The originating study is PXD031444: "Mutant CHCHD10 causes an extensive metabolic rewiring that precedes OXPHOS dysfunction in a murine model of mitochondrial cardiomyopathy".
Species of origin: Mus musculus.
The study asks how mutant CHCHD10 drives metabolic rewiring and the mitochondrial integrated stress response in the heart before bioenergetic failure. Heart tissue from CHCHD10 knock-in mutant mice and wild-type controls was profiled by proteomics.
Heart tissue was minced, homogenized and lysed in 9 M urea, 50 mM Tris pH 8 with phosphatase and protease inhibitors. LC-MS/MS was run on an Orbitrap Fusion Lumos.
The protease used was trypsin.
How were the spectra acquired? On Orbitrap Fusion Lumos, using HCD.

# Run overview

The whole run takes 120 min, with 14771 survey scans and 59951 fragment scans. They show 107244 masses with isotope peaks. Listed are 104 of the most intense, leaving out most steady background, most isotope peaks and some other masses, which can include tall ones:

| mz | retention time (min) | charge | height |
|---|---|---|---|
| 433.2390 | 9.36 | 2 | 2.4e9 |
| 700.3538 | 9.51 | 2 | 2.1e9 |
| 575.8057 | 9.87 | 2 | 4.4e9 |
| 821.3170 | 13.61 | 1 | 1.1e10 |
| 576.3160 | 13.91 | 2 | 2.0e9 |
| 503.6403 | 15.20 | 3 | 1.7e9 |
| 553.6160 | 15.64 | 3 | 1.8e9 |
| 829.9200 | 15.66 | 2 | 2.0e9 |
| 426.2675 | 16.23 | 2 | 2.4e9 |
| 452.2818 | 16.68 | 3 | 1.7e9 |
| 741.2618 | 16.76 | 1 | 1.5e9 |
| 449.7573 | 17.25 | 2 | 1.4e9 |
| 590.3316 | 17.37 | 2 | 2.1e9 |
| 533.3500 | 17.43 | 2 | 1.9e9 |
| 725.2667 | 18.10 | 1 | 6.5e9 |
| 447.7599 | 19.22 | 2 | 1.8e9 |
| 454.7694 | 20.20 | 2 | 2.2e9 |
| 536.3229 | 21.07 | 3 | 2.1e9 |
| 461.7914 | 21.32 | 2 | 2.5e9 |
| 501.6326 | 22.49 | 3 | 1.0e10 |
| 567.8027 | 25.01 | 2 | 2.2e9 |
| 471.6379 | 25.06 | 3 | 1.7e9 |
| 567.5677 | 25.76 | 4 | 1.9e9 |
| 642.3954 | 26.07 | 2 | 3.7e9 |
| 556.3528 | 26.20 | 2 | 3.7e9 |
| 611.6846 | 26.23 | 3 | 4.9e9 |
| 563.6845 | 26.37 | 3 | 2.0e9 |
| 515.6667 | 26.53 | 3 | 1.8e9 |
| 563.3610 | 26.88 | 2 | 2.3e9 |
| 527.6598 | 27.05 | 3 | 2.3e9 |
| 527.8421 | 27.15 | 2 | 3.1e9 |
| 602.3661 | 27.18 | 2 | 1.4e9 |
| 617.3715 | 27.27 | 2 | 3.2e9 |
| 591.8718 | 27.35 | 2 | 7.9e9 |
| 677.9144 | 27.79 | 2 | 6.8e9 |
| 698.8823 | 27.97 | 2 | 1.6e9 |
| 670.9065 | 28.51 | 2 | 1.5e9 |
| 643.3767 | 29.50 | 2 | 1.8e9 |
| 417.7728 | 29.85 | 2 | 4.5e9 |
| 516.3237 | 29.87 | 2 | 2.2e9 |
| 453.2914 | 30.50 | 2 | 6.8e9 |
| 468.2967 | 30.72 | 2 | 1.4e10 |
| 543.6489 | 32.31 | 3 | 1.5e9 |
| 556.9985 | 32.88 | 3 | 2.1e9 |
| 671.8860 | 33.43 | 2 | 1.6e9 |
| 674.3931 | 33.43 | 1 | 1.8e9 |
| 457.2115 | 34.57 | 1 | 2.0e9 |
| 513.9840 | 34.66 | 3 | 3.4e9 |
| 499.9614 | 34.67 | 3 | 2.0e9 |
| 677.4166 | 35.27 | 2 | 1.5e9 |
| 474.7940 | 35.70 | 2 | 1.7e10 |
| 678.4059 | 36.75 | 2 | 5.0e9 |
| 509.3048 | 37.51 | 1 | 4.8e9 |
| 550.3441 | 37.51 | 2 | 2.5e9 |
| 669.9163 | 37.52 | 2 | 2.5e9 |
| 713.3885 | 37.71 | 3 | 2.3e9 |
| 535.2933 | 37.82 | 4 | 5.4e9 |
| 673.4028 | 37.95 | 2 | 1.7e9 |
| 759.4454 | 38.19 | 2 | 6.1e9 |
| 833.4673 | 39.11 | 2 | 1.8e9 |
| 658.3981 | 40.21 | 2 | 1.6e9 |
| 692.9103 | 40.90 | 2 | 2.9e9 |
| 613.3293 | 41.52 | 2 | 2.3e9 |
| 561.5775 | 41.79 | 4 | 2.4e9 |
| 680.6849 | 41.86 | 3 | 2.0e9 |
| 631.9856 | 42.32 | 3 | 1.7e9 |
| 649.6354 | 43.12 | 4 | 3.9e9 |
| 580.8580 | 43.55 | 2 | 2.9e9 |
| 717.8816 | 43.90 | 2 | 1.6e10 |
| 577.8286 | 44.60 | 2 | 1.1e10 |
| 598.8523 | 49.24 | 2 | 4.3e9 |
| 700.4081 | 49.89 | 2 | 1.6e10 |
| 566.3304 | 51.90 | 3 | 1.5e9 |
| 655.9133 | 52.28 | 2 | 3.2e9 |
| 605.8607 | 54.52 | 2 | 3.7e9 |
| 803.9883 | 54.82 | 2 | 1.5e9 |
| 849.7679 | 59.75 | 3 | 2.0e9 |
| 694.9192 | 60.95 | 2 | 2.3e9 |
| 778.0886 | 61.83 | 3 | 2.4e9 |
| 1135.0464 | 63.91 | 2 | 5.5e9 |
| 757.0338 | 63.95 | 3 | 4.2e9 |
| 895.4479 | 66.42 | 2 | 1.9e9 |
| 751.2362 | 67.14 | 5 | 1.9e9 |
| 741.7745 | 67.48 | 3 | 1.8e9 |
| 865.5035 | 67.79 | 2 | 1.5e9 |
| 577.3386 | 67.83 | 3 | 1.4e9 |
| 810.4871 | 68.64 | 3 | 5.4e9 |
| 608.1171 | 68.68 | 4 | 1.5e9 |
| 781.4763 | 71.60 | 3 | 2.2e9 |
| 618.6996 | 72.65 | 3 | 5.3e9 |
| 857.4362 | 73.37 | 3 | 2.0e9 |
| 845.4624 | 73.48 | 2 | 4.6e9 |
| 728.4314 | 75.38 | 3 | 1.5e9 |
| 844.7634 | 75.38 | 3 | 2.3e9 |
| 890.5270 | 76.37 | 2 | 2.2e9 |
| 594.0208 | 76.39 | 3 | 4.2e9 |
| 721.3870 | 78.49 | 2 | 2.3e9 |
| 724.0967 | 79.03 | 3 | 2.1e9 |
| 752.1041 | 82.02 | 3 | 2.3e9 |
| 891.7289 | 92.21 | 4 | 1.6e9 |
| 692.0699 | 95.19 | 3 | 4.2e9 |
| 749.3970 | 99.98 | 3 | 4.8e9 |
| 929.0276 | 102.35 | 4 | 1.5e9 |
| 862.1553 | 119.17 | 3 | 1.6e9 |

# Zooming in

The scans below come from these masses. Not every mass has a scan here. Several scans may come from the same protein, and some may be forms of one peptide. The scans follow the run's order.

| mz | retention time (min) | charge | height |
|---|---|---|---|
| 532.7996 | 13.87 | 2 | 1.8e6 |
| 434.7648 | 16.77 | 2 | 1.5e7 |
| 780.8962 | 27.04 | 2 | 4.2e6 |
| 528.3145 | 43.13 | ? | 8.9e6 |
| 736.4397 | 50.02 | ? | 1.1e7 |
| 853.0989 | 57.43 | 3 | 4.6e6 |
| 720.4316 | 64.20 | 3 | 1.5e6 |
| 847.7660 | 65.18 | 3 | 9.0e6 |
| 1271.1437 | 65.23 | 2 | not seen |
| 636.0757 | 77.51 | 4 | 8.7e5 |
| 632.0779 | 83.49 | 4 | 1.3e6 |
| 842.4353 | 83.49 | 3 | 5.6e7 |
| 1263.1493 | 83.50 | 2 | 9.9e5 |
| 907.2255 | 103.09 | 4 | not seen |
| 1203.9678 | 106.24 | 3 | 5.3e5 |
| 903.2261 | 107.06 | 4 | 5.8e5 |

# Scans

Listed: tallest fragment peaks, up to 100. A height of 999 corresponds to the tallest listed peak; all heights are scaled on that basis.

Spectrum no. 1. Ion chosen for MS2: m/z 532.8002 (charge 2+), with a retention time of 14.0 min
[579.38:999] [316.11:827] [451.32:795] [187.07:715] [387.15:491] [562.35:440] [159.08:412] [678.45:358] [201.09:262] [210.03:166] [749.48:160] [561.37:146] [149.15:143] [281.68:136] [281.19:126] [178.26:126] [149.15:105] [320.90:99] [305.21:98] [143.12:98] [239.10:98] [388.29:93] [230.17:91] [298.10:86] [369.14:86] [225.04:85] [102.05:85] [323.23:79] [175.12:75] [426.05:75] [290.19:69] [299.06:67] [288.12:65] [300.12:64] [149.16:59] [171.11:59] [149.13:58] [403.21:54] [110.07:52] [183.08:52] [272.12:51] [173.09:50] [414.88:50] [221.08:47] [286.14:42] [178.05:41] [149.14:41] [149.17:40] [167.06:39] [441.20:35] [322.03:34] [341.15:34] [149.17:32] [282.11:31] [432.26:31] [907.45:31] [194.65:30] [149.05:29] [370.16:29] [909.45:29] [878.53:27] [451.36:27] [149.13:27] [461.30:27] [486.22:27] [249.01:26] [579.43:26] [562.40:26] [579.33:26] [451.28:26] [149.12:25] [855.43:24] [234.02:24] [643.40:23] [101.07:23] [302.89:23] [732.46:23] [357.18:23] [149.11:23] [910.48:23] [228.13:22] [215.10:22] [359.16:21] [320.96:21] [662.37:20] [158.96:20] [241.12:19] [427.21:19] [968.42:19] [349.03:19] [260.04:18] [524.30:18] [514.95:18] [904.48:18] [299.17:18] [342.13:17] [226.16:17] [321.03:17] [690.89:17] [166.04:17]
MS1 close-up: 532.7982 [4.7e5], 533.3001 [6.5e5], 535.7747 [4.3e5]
Peak assignments: 451.32 -> y1 +K(+304.21), 579.38 -> y2 +Q, 678.45 -> y3 +V, 749.48 -> y4 +A, 878.53 -> y5 +E, 187.07 -> b2 +DA, 316.11 -> b3 +E, 387.15 -> b4 +A, 486.22 -> b5 +V, 561.37 -> y2-18, 562.35 -> y2-17, 732.46 -> y4-17, 298.10 -> b3-18, 369.14 -> b4-18, 159.08 -> a2, 288.12 -> a3, 359.16 -> a4, 143.12 -> int AV-28, 171.11 -> int AV, 173.09 -> int AE-28, 183.08 -> int AE-18, 201.09 -> int AE, 228.13 -> int VQ, 272.12 -> int AEA, 299.17 -> int AVQ, 101.07 -> imm(Q), 102.05 -> imm(E), 305.21 -> cleaved tag
Possible peptides:
  DAEAVQK(+304.21) (high, 95%)

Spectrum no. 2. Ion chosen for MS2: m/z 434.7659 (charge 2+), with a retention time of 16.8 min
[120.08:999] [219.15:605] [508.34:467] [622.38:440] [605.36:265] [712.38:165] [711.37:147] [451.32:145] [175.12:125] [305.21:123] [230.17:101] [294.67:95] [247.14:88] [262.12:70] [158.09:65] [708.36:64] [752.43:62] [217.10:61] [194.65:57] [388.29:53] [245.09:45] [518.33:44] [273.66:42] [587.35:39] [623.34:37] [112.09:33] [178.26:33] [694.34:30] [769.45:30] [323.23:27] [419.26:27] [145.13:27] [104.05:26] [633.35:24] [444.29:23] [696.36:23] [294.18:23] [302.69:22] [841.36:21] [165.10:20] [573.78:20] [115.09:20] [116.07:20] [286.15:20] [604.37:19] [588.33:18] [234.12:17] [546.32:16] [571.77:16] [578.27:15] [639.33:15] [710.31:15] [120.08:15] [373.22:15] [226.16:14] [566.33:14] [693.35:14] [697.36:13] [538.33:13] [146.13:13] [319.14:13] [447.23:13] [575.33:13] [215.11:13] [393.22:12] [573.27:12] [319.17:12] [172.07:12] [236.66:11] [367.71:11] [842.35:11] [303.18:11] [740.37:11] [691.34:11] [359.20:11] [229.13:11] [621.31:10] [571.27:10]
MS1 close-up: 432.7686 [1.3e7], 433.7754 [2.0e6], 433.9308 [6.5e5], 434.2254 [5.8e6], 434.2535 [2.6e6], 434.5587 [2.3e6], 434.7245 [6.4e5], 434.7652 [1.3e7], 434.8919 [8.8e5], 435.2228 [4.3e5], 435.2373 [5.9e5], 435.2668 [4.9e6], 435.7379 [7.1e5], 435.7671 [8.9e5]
Peak assignments: -
Possible peptides: not identified

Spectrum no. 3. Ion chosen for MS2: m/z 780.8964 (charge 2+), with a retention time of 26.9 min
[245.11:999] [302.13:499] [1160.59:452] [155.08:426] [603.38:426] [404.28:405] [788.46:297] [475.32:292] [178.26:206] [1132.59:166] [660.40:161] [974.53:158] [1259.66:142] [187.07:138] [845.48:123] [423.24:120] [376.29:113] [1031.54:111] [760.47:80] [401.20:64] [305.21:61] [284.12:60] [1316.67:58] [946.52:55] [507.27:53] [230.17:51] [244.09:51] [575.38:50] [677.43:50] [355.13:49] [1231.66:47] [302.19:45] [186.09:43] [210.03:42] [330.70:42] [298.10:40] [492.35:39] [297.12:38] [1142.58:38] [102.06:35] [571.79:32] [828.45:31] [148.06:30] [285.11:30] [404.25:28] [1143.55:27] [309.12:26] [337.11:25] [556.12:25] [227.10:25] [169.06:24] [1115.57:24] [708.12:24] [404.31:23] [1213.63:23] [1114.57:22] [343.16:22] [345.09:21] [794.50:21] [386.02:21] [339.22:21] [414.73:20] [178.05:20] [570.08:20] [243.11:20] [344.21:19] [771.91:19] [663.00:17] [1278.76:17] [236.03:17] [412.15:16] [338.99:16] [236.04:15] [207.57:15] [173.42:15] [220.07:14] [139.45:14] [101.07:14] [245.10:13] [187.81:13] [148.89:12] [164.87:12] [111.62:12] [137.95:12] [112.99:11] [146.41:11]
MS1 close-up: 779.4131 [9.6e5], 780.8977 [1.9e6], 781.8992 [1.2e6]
Peak assignments: 148.06 -> y1 +E, 245.11 -> y2 +P, 302.13 -> y3 +G, 401.20 -> y4 +V, 404.28 -> b1 +(+304.21)-V, 475.32 -> b2 +A, 603.38 -> b3 +Q, 660.40 -> b4 +G, 788.46 -> b5 +Q, 845.48 -> b6 +G, 974.53 -> b7 +E, 1031.54 -> b8 +G, 1160.59 -> b9 +E, 1259.66 -> b10 +V, 227.10 -> y2-18, 284.12 -> y3-18, 1142.58 -> b9-18, 1143.55 -> b9-17, 376.29 -> a1, 575.38 -> a3, 760.47 -> a5, 946.52 -> a7, 1132.59 -> a9, 1231.66 -> a10, 155.08 -> int GP, 169.06 -> int GE-18, 186.09 -> int QG, 187.07 -> int GE, 243.11 -> int GQG, 244.09 -> int GEG, 343.16 -> int GEVG, 101.07 -> imm(Q), 102.06 -> imm(E), 305.21 -> cleaved tag
Possible peptides:
  (+304.21)-VAQGQGEGEVGPE (very high, 99%)

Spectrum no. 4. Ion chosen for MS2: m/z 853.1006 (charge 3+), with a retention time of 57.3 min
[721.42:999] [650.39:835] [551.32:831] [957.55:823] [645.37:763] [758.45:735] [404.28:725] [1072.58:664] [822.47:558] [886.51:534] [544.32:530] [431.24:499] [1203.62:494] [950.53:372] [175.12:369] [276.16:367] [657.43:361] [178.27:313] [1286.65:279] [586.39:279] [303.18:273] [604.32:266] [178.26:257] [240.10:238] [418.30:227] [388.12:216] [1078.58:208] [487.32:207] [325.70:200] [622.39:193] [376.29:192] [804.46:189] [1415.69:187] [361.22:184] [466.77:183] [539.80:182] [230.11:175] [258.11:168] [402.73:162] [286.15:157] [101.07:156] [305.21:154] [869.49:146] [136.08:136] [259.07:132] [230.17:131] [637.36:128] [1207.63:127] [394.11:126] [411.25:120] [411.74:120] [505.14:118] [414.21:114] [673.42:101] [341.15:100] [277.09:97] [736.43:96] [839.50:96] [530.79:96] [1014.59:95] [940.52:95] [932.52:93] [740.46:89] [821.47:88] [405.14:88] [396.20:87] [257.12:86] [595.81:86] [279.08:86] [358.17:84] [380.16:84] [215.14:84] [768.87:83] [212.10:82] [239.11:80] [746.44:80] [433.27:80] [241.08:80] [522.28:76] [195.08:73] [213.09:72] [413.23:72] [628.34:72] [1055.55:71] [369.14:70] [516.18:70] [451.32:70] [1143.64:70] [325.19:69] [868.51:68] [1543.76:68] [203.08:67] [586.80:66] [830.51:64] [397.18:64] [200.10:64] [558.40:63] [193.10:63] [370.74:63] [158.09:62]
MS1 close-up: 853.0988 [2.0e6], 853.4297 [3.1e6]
Peak assignments: 175.12 -> y1 +R, 303.18 -> y2 +Q, 431.24 -> y3 +Q, 544.32 -> y4 +L, 645.37 -> y5 +T, 758.45 -> y6 +L, 886.51 -> y7 +Q, 957.55 -> y8 +A, 1072.58 -> y9 +D, 1203.62 -> y10 +M, 404.28 -> b1 +(+304.21)-V, 551.32 -> b2 +M(+15.99), 650.39 -> b3 +V, 721.42 -> b4 +A, 822.47 -> b5 +T, 950.53 -> b6 +Q, 1078.58 -> b7 +Q, 1207.63 -> b8 +E, 158.09 -> y1-17, 286.15 -> y2-17, 413.23 -> y3-18, 414.21 -> y3-17, 628.34 -> y5-17, 868.51 -> y7-18, 869.49 -> y7-17, 940.52 -> y8-17, 1055.55 -> y9-17, 1286.65 -> y11-64, 1415.69 -> y12-64, 1543.76 -> y13-64, 487.32 -> b2-64, 586.39 -> b3-64, 657.43 -> b4-64, 804.46 -> b5-18, 932.52 -> b6-18, 1014.59 -> b7-64, 1143.64 -> b8-64, 376.29 -> a1, 622.39 -> a3, 200.10 -> int AQ, 212.10 -> int TQ-18, 215.14 -> int LT, 230.11 -> int TQ, 240.10 -> int QE-18, 257.12 -> int QQ, 258.11 -> int QE, 259.07 -> int EM(+15.99)-18, 277.09 -> int EM(+15.99), 279.08 -> int M(+15.99)M, 358.17 -> int TQQ, 394.11 -> int M(+15.99)MD, 405.14 -> int QEM(+15.99), 101.07 -> imm(Q), 305.21 -> cleaved tag
Possible peptides:
  (+304.21)-VM(+15.99)VATQQEM(+15.99)MDAQLTLQQR (high, 95%)

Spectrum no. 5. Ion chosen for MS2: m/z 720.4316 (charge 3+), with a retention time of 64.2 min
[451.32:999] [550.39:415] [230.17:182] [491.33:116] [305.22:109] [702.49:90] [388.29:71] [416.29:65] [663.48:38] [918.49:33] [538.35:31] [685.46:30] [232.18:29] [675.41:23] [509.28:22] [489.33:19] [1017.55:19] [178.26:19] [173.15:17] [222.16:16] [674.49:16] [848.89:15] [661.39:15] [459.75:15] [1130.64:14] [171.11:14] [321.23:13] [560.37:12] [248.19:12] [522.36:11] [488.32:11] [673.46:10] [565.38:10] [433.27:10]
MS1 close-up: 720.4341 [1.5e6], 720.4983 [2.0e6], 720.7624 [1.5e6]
Peak assignments: 451.32 -> y1 +K(+304.21), 538.35 -> y2 +S, 675.41 -> y3 +H, 433.27 -> b1 +(+304.21)-Q, 661.39 -> b3 +LD, 918.49 -> b5 +EQ, 1017.55 -> b6 +V, 1130.64 -> b7 +L, 305.22 -> cleaved tag
Possible peptides:
  (+304.21)-QLDEQVLLLQHSK(+304.21) (very high, 99%)

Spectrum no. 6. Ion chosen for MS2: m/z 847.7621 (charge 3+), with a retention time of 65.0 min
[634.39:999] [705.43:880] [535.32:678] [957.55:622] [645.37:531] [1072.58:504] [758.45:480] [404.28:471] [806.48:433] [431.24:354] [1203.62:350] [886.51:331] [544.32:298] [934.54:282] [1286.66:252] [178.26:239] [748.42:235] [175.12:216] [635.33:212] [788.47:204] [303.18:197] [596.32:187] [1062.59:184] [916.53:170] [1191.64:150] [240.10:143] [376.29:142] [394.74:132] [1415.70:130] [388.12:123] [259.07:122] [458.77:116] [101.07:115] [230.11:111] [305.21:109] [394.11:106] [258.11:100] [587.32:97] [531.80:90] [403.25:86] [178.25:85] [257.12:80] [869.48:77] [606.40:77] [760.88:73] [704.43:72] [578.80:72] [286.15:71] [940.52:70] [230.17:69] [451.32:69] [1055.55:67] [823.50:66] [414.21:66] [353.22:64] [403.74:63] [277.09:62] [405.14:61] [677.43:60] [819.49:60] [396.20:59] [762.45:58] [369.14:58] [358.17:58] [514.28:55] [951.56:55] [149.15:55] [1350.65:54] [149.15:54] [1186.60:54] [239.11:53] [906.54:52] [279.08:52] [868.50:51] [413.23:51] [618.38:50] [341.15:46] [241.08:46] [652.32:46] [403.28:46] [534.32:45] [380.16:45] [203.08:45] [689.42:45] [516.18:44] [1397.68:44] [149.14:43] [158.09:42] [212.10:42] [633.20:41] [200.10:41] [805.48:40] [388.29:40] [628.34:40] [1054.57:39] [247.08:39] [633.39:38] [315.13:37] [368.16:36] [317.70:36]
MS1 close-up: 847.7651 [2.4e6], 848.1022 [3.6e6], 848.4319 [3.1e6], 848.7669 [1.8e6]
Compared with scan 4, the neutral mass is about 16.02 Da lighter. The peaks in common include scan 4's y3, y4, y5, y6, y7, y8, y9 and y10. Moved by the same mass: that scan's b6 to 934.54, b8 to 1191.64.
Peak assignments: 175.12 -> y1 +R, 303.18 -> y2 +Q, 431.24 -> y3 +Q, 544.32 -> y4 +L, 645.37 -> y5 +T, 758.45 -> y6 +L, 886.51 -> y7 +Q, 957.55 -> y8 +A, 1072.58 -> y9 +D, 1203.62 -> y10 +M, 1350.65 -> y11 +M(+15.99), 404.28 -> b1 +(+304.21)-V, 535.32 -> b2 +M, 634.39 -> b3 +V, 705.43 -> b4 +A, 806.48 -> b5 +T, 934.54 -> b6 +Q, 1062.59 -> b7 +Q, 1191.64 -> b8 +E, 158.09 -> y1-17, 286.15 -> y2-17, 413.23 -> y3-18, 414.21 -> y3-17, 628.34 -> y5-17, 868.50 -> y7-18, 869.48 -> y7-17, 940.52 -> y8-17, 1054.57 -> y9-18, 1055.55 -> y9-17, 1186.60 -> y10-17, 1286.66 -> y11-64, 1415.70 -> y12-64, 788.47 -> b5-18, 916.53 -> b6-18, 376.29 -> a1, 606.40 -> a3, 677.43 -> a4, 906.54 -> a6, 200.10 -> int AQ, 212.10 -> int TQ-18, 230.11 -> int TQ, 240.10 -> int QE-18, 247.08 -> int MD, 257.12 -> int QQ, 258.11 -> int QE, 259.07 -> int EM(+15.99)-18, 277.09 -> int EM(+15.99), 279.08 -> int M(+15.99)M, 315.13 -> int DAQ, 358.17 -> int TQQ, 394.11 -> int M(+15.99)MD, 405.14 -> int QEM(+15.99), 101.07 -> imm(Q), 305.21 -> cleaved tag
Possible peptides:
  (+304.21)-VMVATQQEM(+15.99)MDAQLTLQQR (very high, 98%)

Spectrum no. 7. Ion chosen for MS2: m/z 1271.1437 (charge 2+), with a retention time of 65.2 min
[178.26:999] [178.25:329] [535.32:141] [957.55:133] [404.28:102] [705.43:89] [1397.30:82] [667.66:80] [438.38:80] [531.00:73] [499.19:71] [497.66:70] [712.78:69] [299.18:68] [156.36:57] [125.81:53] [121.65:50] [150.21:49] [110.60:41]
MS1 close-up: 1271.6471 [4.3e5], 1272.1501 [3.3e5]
Peak assignments: 957.55 -> y8, 404.28 -> b1 +(+304.21)-V, 535.32 -> b2 +M, 705.43 -> b4 +VA
Possible peptides:
  (+304.21)-VMVATQQEM(+15.99)MDAQLTLQQR (very low, 35%)
  (+304.21)-VMVATQQEMM(+15.99)DAQLTLQQR (very low, 25%)
The peaks do not settle the modification site.

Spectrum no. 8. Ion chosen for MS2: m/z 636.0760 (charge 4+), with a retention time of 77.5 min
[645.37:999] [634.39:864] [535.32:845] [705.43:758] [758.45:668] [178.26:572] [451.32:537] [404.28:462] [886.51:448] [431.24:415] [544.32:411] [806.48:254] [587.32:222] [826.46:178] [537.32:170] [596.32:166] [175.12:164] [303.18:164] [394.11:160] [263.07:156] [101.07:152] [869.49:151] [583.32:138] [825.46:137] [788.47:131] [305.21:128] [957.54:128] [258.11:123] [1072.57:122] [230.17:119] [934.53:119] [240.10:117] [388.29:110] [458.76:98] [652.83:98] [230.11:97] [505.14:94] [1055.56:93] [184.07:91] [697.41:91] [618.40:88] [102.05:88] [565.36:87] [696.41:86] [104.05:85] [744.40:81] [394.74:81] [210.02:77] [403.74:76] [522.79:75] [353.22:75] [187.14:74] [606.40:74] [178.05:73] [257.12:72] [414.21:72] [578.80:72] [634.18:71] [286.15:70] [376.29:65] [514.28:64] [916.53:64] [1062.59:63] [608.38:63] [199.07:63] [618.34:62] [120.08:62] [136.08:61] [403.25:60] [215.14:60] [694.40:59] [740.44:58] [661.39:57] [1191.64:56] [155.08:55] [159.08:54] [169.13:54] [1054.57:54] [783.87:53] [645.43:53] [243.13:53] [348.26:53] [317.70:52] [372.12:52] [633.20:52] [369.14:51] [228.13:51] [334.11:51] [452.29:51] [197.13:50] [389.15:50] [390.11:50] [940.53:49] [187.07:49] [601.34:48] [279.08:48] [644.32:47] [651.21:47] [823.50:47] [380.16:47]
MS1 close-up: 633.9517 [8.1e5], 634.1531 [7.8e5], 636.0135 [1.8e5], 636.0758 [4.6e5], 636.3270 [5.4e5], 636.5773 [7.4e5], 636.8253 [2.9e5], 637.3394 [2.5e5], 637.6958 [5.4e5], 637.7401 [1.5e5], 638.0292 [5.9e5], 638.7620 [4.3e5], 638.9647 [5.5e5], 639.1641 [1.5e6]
The same neutral mass as scan 6, at another charge, but 13 min later. A modification may sit on another residue here, which would move the fragments between the two sites. Recurring here: scan 6's y2, y3, y4, y5, y6, y7, y8 and y9.
Peak assignments: 175.12 -> y1 +R, 303.18 -> y2 +Q, 431.24 -> y3 +Q, 544.32 -> y4 +L, 645.37 -> y5 +T, 758.45 -> y6 +L, 886.51 -> y7 +Q, 957.54 -> y8 +A, 1072.57 -> y9 +D, 404.28 -> b1 +(+304.21)-V, 535.32 -> b2 +M, 634.39 -> b3 +V, 705.43 -> b4 +A, 806.48 -> b5 +T, 934.53 -> b6 +Q, 1062.59 -> b7 +Q, 1191.64 -> b8 +E, 286.15 -> y2-17, 414.21 -> y3-17, 740.44 -> y6-18, 869.49 -> y7-17, 1054.57 -> y9-18, 1055.56 -> y9-17, 788.47 -> b5-18, 916.53 -> b6-18, 376.29 -> a1, 606.40 -> a3, 159.08 -> int DA-28, 187.07 -> int DA, 187.14 -> int LT-28, 197.13 -> int LT-18, 215.14 -> int LT, 230.11 -> int TQ, 240.10 -> int QE-18, 257.12 -> int QQ, 258.11 -> int QE, 263.07 -> int M(+15.99)D, 279.08 -> int MM(+15.99), 334.11 -> int M(+15.99)DA, 389.15 -> int QEM, 394.11 -> int MM(+15.99)D, 101.07 -> imm(Q), 102.05 -> imm(E), 104.05 -> imm(M), 305.21 -> cleaved tag
Possible peptides:
  (+304.21)-VMVATQQEMM(+15.99)DAQLTLQQR (low, 50%)
  (+304.21)-VMVATQQEM(+15.99)MDAQLTLQQR (low, 50%)
The peaks do not settle the modification site.

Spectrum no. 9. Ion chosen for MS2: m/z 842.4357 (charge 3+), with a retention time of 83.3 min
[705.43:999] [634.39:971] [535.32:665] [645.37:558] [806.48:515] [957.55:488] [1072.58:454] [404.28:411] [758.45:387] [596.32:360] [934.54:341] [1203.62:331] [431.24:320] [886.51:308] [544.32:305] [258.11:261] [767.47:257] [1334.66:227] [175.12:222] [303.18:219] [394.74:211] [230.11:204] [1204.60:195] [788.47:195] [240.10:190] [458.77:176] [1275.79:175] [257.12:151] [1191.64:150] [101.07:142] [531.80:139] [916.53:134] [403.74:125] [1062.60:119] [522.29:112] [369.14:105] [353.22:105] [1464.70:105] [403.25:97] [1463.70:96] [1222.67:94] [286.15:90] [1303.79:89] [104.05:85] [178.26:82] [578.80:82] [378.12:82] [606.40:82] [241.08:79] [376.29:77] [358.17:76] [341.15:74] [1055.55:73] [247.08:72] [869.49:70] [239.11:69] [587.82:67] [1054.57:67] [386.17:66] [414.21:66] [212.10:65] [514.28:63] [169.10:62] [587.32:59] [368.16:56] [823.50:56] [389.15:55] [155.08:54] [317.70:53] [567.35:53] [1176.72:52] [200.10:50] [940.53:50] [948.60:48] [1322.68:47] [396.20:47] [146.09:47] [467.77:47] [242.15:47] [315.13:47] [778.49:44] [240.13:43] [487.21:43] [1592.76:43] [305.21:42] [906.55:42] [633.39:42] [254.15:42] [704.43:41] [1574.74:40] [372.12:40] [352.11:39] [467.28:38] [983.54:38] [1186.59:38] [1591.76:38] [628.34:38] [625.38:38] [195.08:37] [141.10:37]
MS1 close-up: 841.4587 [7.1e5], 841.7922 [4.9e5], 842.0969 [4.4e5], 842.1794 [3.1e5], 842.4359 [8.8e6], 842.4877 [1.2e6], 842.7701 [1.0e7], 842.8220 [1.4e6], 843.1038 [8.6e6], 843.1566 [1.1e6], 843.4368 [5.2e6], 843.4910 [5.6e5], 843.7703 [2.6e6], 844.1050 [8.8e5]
Compared with scan 6, this peptide measures about 15.98 Da lighter. Shared peaks include that scan's y3, y4, y5, y6, y7, y8, y9 and y10. Shifted by that mass: that scan's y11 to 1334.66.
Peak assignments: 175.12 -> y1 +R, 303.18 -> y2 +Q, 431.24 -> y3 +Q, 544.32 -> y4 +L, 645.37 -> y5 +T, 758.45 -> y6 +L, 886.51 -> y7 +Q, 957.55 -> y8 +A, 1072.58 -> y9 +D, 1203.62 -> y10 +M, 1334.66 -> y11 +M, 1463.70 -> y12 +E, 1591.76 -> y13 +Q, 404.28 -> b1 +(+304.21)-V, 535.32 -> b2 +M, 634.39 -> b3 +V, 705.43 -> b4 +A, 806.48 -> b5 +T, 934.54 -> b6 +Q, 1062.60 -> b7 +Q, 1191.64 -> b8 +E, 1322.68 -> b9 +M, 286.15 -> y2-17, 414.21 -> y3-17, 628.34 -> y5-17, 869.49 -> y7-17, 940.53 -> y8-17, 1054.57 -> y9-18, 1055.55 -> y9-17, 1186.59 -> y10-17, 1574.74 -> y13-17, 788.47 -> b5-18, 916.53 -> b6-18, 376.29 -> a1, 606.40 -> a3, 778.49 -> a5, 906.55 -> a6, 200.10 -> int AQ, 212.10 -> int TQ-18, 230.11 -> int TQ, 240.10 -> int QE-18, 242.15 -> int QL, 247.08 -> int MD, 257.12 -> int QQ, 258.11 -> int QE, 315.13 -> int DAQ, 358.17 -> int TQQ, 368.16 -> int QQE-18, 378.12 -> int MMD, 386.17 -> int QQE, 389.15 -> int QEM, 487.21 -> int TQQE, 101.07 -> imm(Q), 104.05 -> imm(M), 305.21 -> cleaved tag, 1464.70 -> y12 13C, 1592.76 -> y13 13C
Possible peptides:
  (+304.21)-VMVATQQEMMDAQLTLQQR (very high, 99%)

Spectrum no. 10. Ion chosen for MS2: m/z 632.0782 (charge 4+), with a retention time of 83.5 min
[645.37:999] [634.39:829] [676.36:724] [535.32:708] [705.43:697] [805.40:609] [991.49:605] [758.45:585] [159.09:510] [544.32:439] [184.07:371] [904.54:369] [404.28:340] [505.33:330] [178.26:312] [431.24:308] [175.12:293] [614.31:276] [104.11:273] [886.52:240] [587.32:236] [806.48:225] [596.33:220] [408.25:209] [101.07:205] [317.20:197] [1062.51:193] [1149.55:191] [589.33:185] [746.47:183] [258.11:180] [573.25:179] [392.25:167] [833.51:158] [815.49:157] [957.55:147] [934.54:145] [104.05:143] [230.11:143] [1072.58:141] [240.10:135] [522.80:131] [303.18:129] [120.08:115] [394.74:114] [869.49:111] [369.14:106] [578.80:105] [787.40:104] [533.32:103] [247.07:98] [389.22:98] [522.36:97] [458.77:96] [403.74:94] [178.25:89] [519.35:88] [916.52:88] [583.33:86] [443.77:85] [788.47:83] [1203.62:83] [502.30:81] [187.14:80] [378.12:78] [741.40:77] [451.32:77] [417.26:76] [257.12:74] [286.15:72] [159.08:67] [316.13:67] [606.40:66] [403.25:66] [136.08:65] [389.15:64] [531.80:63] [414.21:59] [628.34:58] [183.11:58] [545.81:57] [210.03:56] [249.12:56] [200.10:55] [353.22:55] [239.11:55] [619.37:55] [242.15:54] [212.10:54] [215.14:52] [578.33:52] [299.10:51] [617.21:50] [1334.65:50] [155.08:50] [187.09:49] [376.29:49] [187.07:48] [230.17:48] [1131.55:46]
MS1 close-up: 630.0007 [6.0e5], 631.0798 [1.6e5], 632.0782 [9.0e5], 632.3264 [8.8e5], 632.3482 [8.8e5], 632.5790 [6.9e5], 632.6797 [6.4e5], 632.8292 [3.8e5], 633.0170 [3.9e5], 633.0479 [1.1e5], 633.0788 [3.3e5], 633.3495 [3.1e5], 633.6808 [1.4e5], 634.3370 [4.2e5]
Same neutral mass as scan 9, in a different charge state and at about the same time. Recurring here: scan 9's y3, y4, y5, y6, y8, y9, y10 and y11.
Peak assignments: 175.12 -> y1 +R, 303.18 -> y2 +Q, 431.24 -> y3 +Q, 544.32 -> y4 +L, 645.37 -> y5 +T, 758.45 -> y6 +L, 957.55 -> y8 +AQ, 1072.58 -> y9 +D, 1203.62 -> y10 +M, 1334.65 -> y11 +M, 404.28 -> b1 +(+304.21)-V, 535.32 -> b2 +M, 634.39 -> b3 +V, 705.43 -> b4 +A, 806.48 -> b5 +T, 934.54 -> b6 +Q, 286.15 -> y2-17, 414.21 -> y3-17, 628.34 -> y5-17, 869.49 -> y7-17, 788.47 -> b5-18, 916.52 -> b6-18, 376.29 -> a1, 606.40 -> a3, 378.12 -> int MMD, 389.15 -> int QEM, 101.07 -> imm(Q), 104.05 -> imm(M)
Possible peptides:
  (+304.21)-VMVATQQEMMDAQLTLQQR (very high, 99%)

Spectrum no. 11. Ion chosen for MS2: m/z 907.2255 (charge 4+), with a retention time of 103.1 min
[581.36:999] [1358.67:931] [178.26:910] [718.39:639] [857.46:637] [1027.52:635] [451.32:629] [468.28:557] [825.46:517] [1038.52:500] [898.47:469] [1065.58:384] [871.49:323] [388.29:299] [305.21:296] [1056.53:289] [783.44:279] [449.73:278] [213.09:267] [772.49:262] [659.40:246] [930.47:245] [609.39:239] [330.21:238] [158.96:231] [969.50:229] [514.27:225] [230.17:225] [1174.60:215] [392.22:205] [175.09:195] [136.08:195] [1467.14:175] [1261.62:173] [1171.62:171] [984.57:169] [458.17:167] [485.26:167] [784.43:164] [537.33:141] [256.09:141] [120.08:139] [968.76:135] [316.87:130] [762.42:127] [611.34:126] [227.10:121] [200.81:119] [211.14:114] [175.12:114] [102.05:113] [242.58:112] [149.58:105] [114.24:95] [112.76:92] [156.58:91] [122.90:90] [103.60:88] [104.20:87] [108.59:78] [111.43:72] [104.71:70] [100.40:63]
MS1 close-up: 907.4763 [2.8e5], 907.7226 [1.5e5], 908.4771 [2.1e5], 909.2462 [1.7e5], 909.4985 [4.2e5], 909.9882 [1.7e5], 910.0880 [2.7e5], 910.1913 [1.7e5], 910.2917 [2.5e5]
Peak assignments: 175.12 -> y1 +R, 718.39 -> y6, 930.47 -> y8 +PD, 1027.52 -> y9 +P, 514.27 -> y9^2+, 1174.60 -> y10 +F, 1261.62 -> y11 +S, 1358.67 -> y12 +P, 1065.58 -> y16^2+, 1171.62 -> y18^2+ +PD, 857.46 -> y20^3+ +VE, 468.28 -> b1 +(+304.21)-Y, 581.36 -> b2 +L, 783.44 -> b3 +W(+15.99), 898.47 -> b4 +D, 969.50 -> b5 +A, 1056.53 -> b6 +S, 1038.52 -> b6-18, 211.14 -> int IP, 213.09 -> int PD, 227.10 -> int EP, 772.49 -> int PEK(+304.21)I, 871.49 -> int PDPEK(+304.21), 984.57 -> int PDPEK(+304.21)I, 102.05 -> imm(E), 120.08 -> imm(F), 136.08 -> imm(Y), 305.21 -> cleaved tag
Possible peptides:
  (+304.21)-YLW(+15.99)DASVEPDPEK(+304.21)IPSFPPDLGFPER (high, 90%)

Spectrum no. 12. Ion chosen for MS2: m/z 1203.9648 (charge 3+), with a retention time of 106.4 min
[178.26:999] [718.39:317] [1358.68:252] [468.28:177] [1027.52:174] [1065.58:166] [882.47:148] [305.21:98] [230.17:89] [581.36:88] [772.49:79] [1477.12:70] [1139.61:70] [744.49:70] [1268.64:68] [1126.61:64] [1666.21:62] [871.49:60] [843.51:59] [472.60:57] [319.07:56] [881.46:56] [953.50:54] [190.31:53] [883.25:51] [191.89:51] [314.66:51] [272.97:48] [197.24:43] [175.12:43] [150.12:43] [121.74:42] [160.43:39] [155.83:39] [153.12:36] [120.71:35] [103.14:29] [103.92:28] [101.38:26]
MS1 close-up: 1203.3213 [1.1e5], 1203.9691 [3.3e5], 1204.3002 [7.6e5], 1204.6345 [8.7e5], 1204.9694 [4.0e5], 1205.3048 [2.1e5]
Compared with scan 11, the neutral mass is about 16.00 Da lighter. The peaks in common include scan 11's b1, b2, y1, y6, y9, y12 and y16^2+. Moved by the same mass: scan 11's b4 to 882.47, b5 to 953.50.
Peak assignments: 175.12 -> y1 +R, 718.39 -> y6, 1027.52 -> y9 +PPD, 1358.68 -> y12 +PSF, 1065.58 -> y16^2+, 468.28 -> b1 +(+304.21)-Y, 581.36 -> b2 +L, 882.47 -> b4 +WD, 953.50 -> b5 +A, 1139.61 -> b7 +SV, 1268.64 -> b8 +E, 1126.61 -> b14^2+, 772.49 -> int PEK(+304.21)I, 871.49 -> int PDPEK(+304.21), 305.21 -> cleaved tag
Possible peptides:
  (+304.21)-YLWDASVEPDPEK(+304.21)IPSFPPDLGFPER (high, 90%)

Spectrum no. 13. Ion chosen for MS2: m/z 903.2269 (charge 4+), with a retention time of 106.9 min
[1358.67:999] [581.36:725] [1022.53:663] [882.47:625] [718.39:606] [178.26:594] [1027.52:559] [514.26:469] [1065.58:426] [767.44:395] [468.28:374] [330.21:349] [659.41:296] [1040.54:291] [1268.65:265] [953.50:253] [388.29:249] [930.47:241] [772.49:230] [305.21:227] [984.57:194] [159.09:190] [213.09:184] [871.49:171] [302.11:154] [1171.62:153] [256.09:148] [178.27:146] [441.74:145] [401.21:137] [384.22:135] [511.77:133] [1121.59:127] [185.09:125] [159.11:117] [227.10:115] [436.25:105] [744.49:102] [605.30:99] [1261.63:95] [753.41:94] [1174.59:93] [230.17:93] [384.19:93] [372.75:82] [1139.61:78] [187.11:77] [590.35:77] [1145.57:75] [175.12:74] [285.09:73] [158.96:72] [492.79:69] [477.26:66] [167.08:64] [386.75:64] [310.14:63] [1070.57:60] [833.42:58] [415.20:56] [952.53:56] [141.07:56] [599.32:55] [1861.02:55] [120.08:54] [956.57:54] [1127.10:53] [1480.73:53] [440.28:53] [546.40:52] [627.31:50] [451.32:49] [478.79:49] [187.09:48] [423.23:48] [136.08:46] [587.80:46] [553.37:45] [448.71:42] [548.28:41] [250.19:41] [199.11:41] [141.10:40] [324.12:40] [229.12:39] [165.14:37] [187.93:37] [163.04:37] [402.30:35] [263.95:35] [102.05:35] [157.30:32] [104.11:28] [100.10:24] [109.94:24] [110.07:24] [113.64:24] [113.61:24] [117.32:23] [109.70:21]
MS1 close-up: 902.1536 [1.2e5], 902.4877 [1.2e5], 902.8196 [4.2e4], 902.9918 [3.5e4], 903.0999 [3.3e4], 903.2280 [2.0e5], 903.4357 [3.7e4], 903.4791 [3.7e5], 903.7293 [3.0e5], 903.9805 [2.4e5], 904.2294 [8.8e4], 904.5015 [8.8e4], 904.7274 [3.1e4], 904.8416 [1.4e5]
The same neutral mass as scan 12, at another charge. Recurring here: that scan's b5, b7, b8, y1, y6, y9, y12 and y16^2+.
Peak assignments: 175.12 -> y1 +R, 401.21 -> y3 +PE, 548.28 -> y4 +F, 605.30 -> y5 +G, 718.39 -> y6 +L, 833.42 -> y7 +D, 930.47 -> y8 +P, 1027.52 -> y9 +P, 514.26 -> y9^2+, 1174.59 -> y10 +F, 587.80 -> y10^2+, 1261.63 -> y11 +S, 1358.67 -> y12 +P, 952.53 -> y14^2+ +K(+304.21)I, 1065.58 -> y16^2+ +PE, 1171.62 -> y18^2+ +PD, 468.28 -> b1 +(+304.21)-Y, 581.36 -> b2 +L, 767.44 -> b3 +W, 882.47 -> b4 +D, 953.50 -> b5 +A, 1040.54 -> b6 +S, 1139.61 -> b7 +V, 1268.65 -> b8 +E, 1480.73 -> b10 +PD, 384.19 -> y3-17, 1022.53 -> b6-18, 1121.59 -> b7-18, 440.28 -> a1, 553.37 -> a2, 159.11 -> int SV-28, 167.08 -> int PS-18, 185.09 -> int PS, 187.11 -> int SV, 199.11 -> int EP-28, 213.09 -> int PD, 227.10 -> int EP, 229.12 -> int VE, 302.11 -> int WD, 310.14 -> int PDP, 415.20 -> int LWD, 423.23 -> int PPDL, 546.40 -> int K(+304.21)I, 627.31 -> int PPDLGF, 659.41 -> int PEK(+304.21), 772.49 -> int PEK(+304.21)I, 956.57 -> int PEK(+304.21)IPS, 984.57 -> int PDPEK(+304.21)I, 102.05 -> imm(E), 120.08 -> imm(F), 136.08 -> imm(Y), 159.09 -> imm(W), 305.21 -> cleaved tag
Possible peptides:
  (+304.21)-YLWDASVEPDPEK(+304.21)IPSFPPDLGFPER (very high, 99%)

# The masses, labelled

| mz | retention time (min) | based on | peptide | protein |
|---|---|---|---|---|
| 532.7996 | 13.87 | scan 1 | DAEAVQK(+304.21) | Tomm20 |
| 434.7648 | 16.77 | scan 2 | unknown | - |
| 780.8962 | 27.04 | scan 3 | (+304.21)-VAQGQGEGEVGPE | Ndufb7 |
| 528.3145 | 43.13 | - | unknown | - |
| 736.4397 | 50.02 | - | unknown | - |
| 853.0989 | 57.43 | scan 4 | (+304.21)-VM(+15.99)VATQQEM(+15.99)MDAQLTLQQR | Ndufb7 |
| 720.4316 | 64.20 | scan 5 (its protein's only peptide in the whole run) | (+304.21)-QLDEQVLLLQHSK(+304.21) | Pakap (rests on one peptide) |
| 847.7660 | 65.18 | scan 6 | (+304.21)-VMVATQQEM(+15.99)MDAQLTLQQR | Ndufb7 |
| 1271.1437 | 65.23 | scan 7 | (+304.21)-VMVATQQEM(+15.99)MDAQLTLQQR (only a guess) | Ndufb7, if the peptide is right |
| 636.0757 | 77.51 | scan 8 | (+304.21)-VMVATQQEMM(+15.99)DAQLTLQQR (site uncertain) | Ndufb7 |
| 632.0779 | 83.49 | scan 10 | (+304.21)-VMVATQQEMMDAQLTLQQR | Ndufb7 |
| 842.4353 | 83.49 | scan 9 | (+304.21)-VMVATQQEMMDAQLTLQQR | Ndufb7 |
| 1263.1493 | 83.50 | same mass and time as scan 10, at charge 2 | (+304.21)-VMVATQQEMMDAQLTLQQR | Ndufb7 |
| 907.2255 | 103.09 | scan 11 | (+304.21)-YLW(+15.99)DASVEPDPEK(+304.21)IPSFPPDLGFPER | Ndufb7 |
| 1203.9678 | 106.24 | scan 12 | (+304.21)-YLWDASVEPDPEK(+304.21)IPSFPPDLGFPER | Ndufb7 |
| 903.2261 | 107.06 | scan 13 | (+304.21)-YLWDASVEPDPEK(+304.21)IPSFPPDLGFPER | Ndufb7 |

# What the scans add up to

- Scans 3, 4, 6, 8, 9, 10, 11, 12 and 13: 3 peptides of NADH dehydrogenase [ubiquinone] 1 beta subcomplex subunit 7 (Ndufb7, Q9CR61). These scans cover residues 9-34, 38-56 and 122-134 of its 137 residues. Scan 7 may belong here too.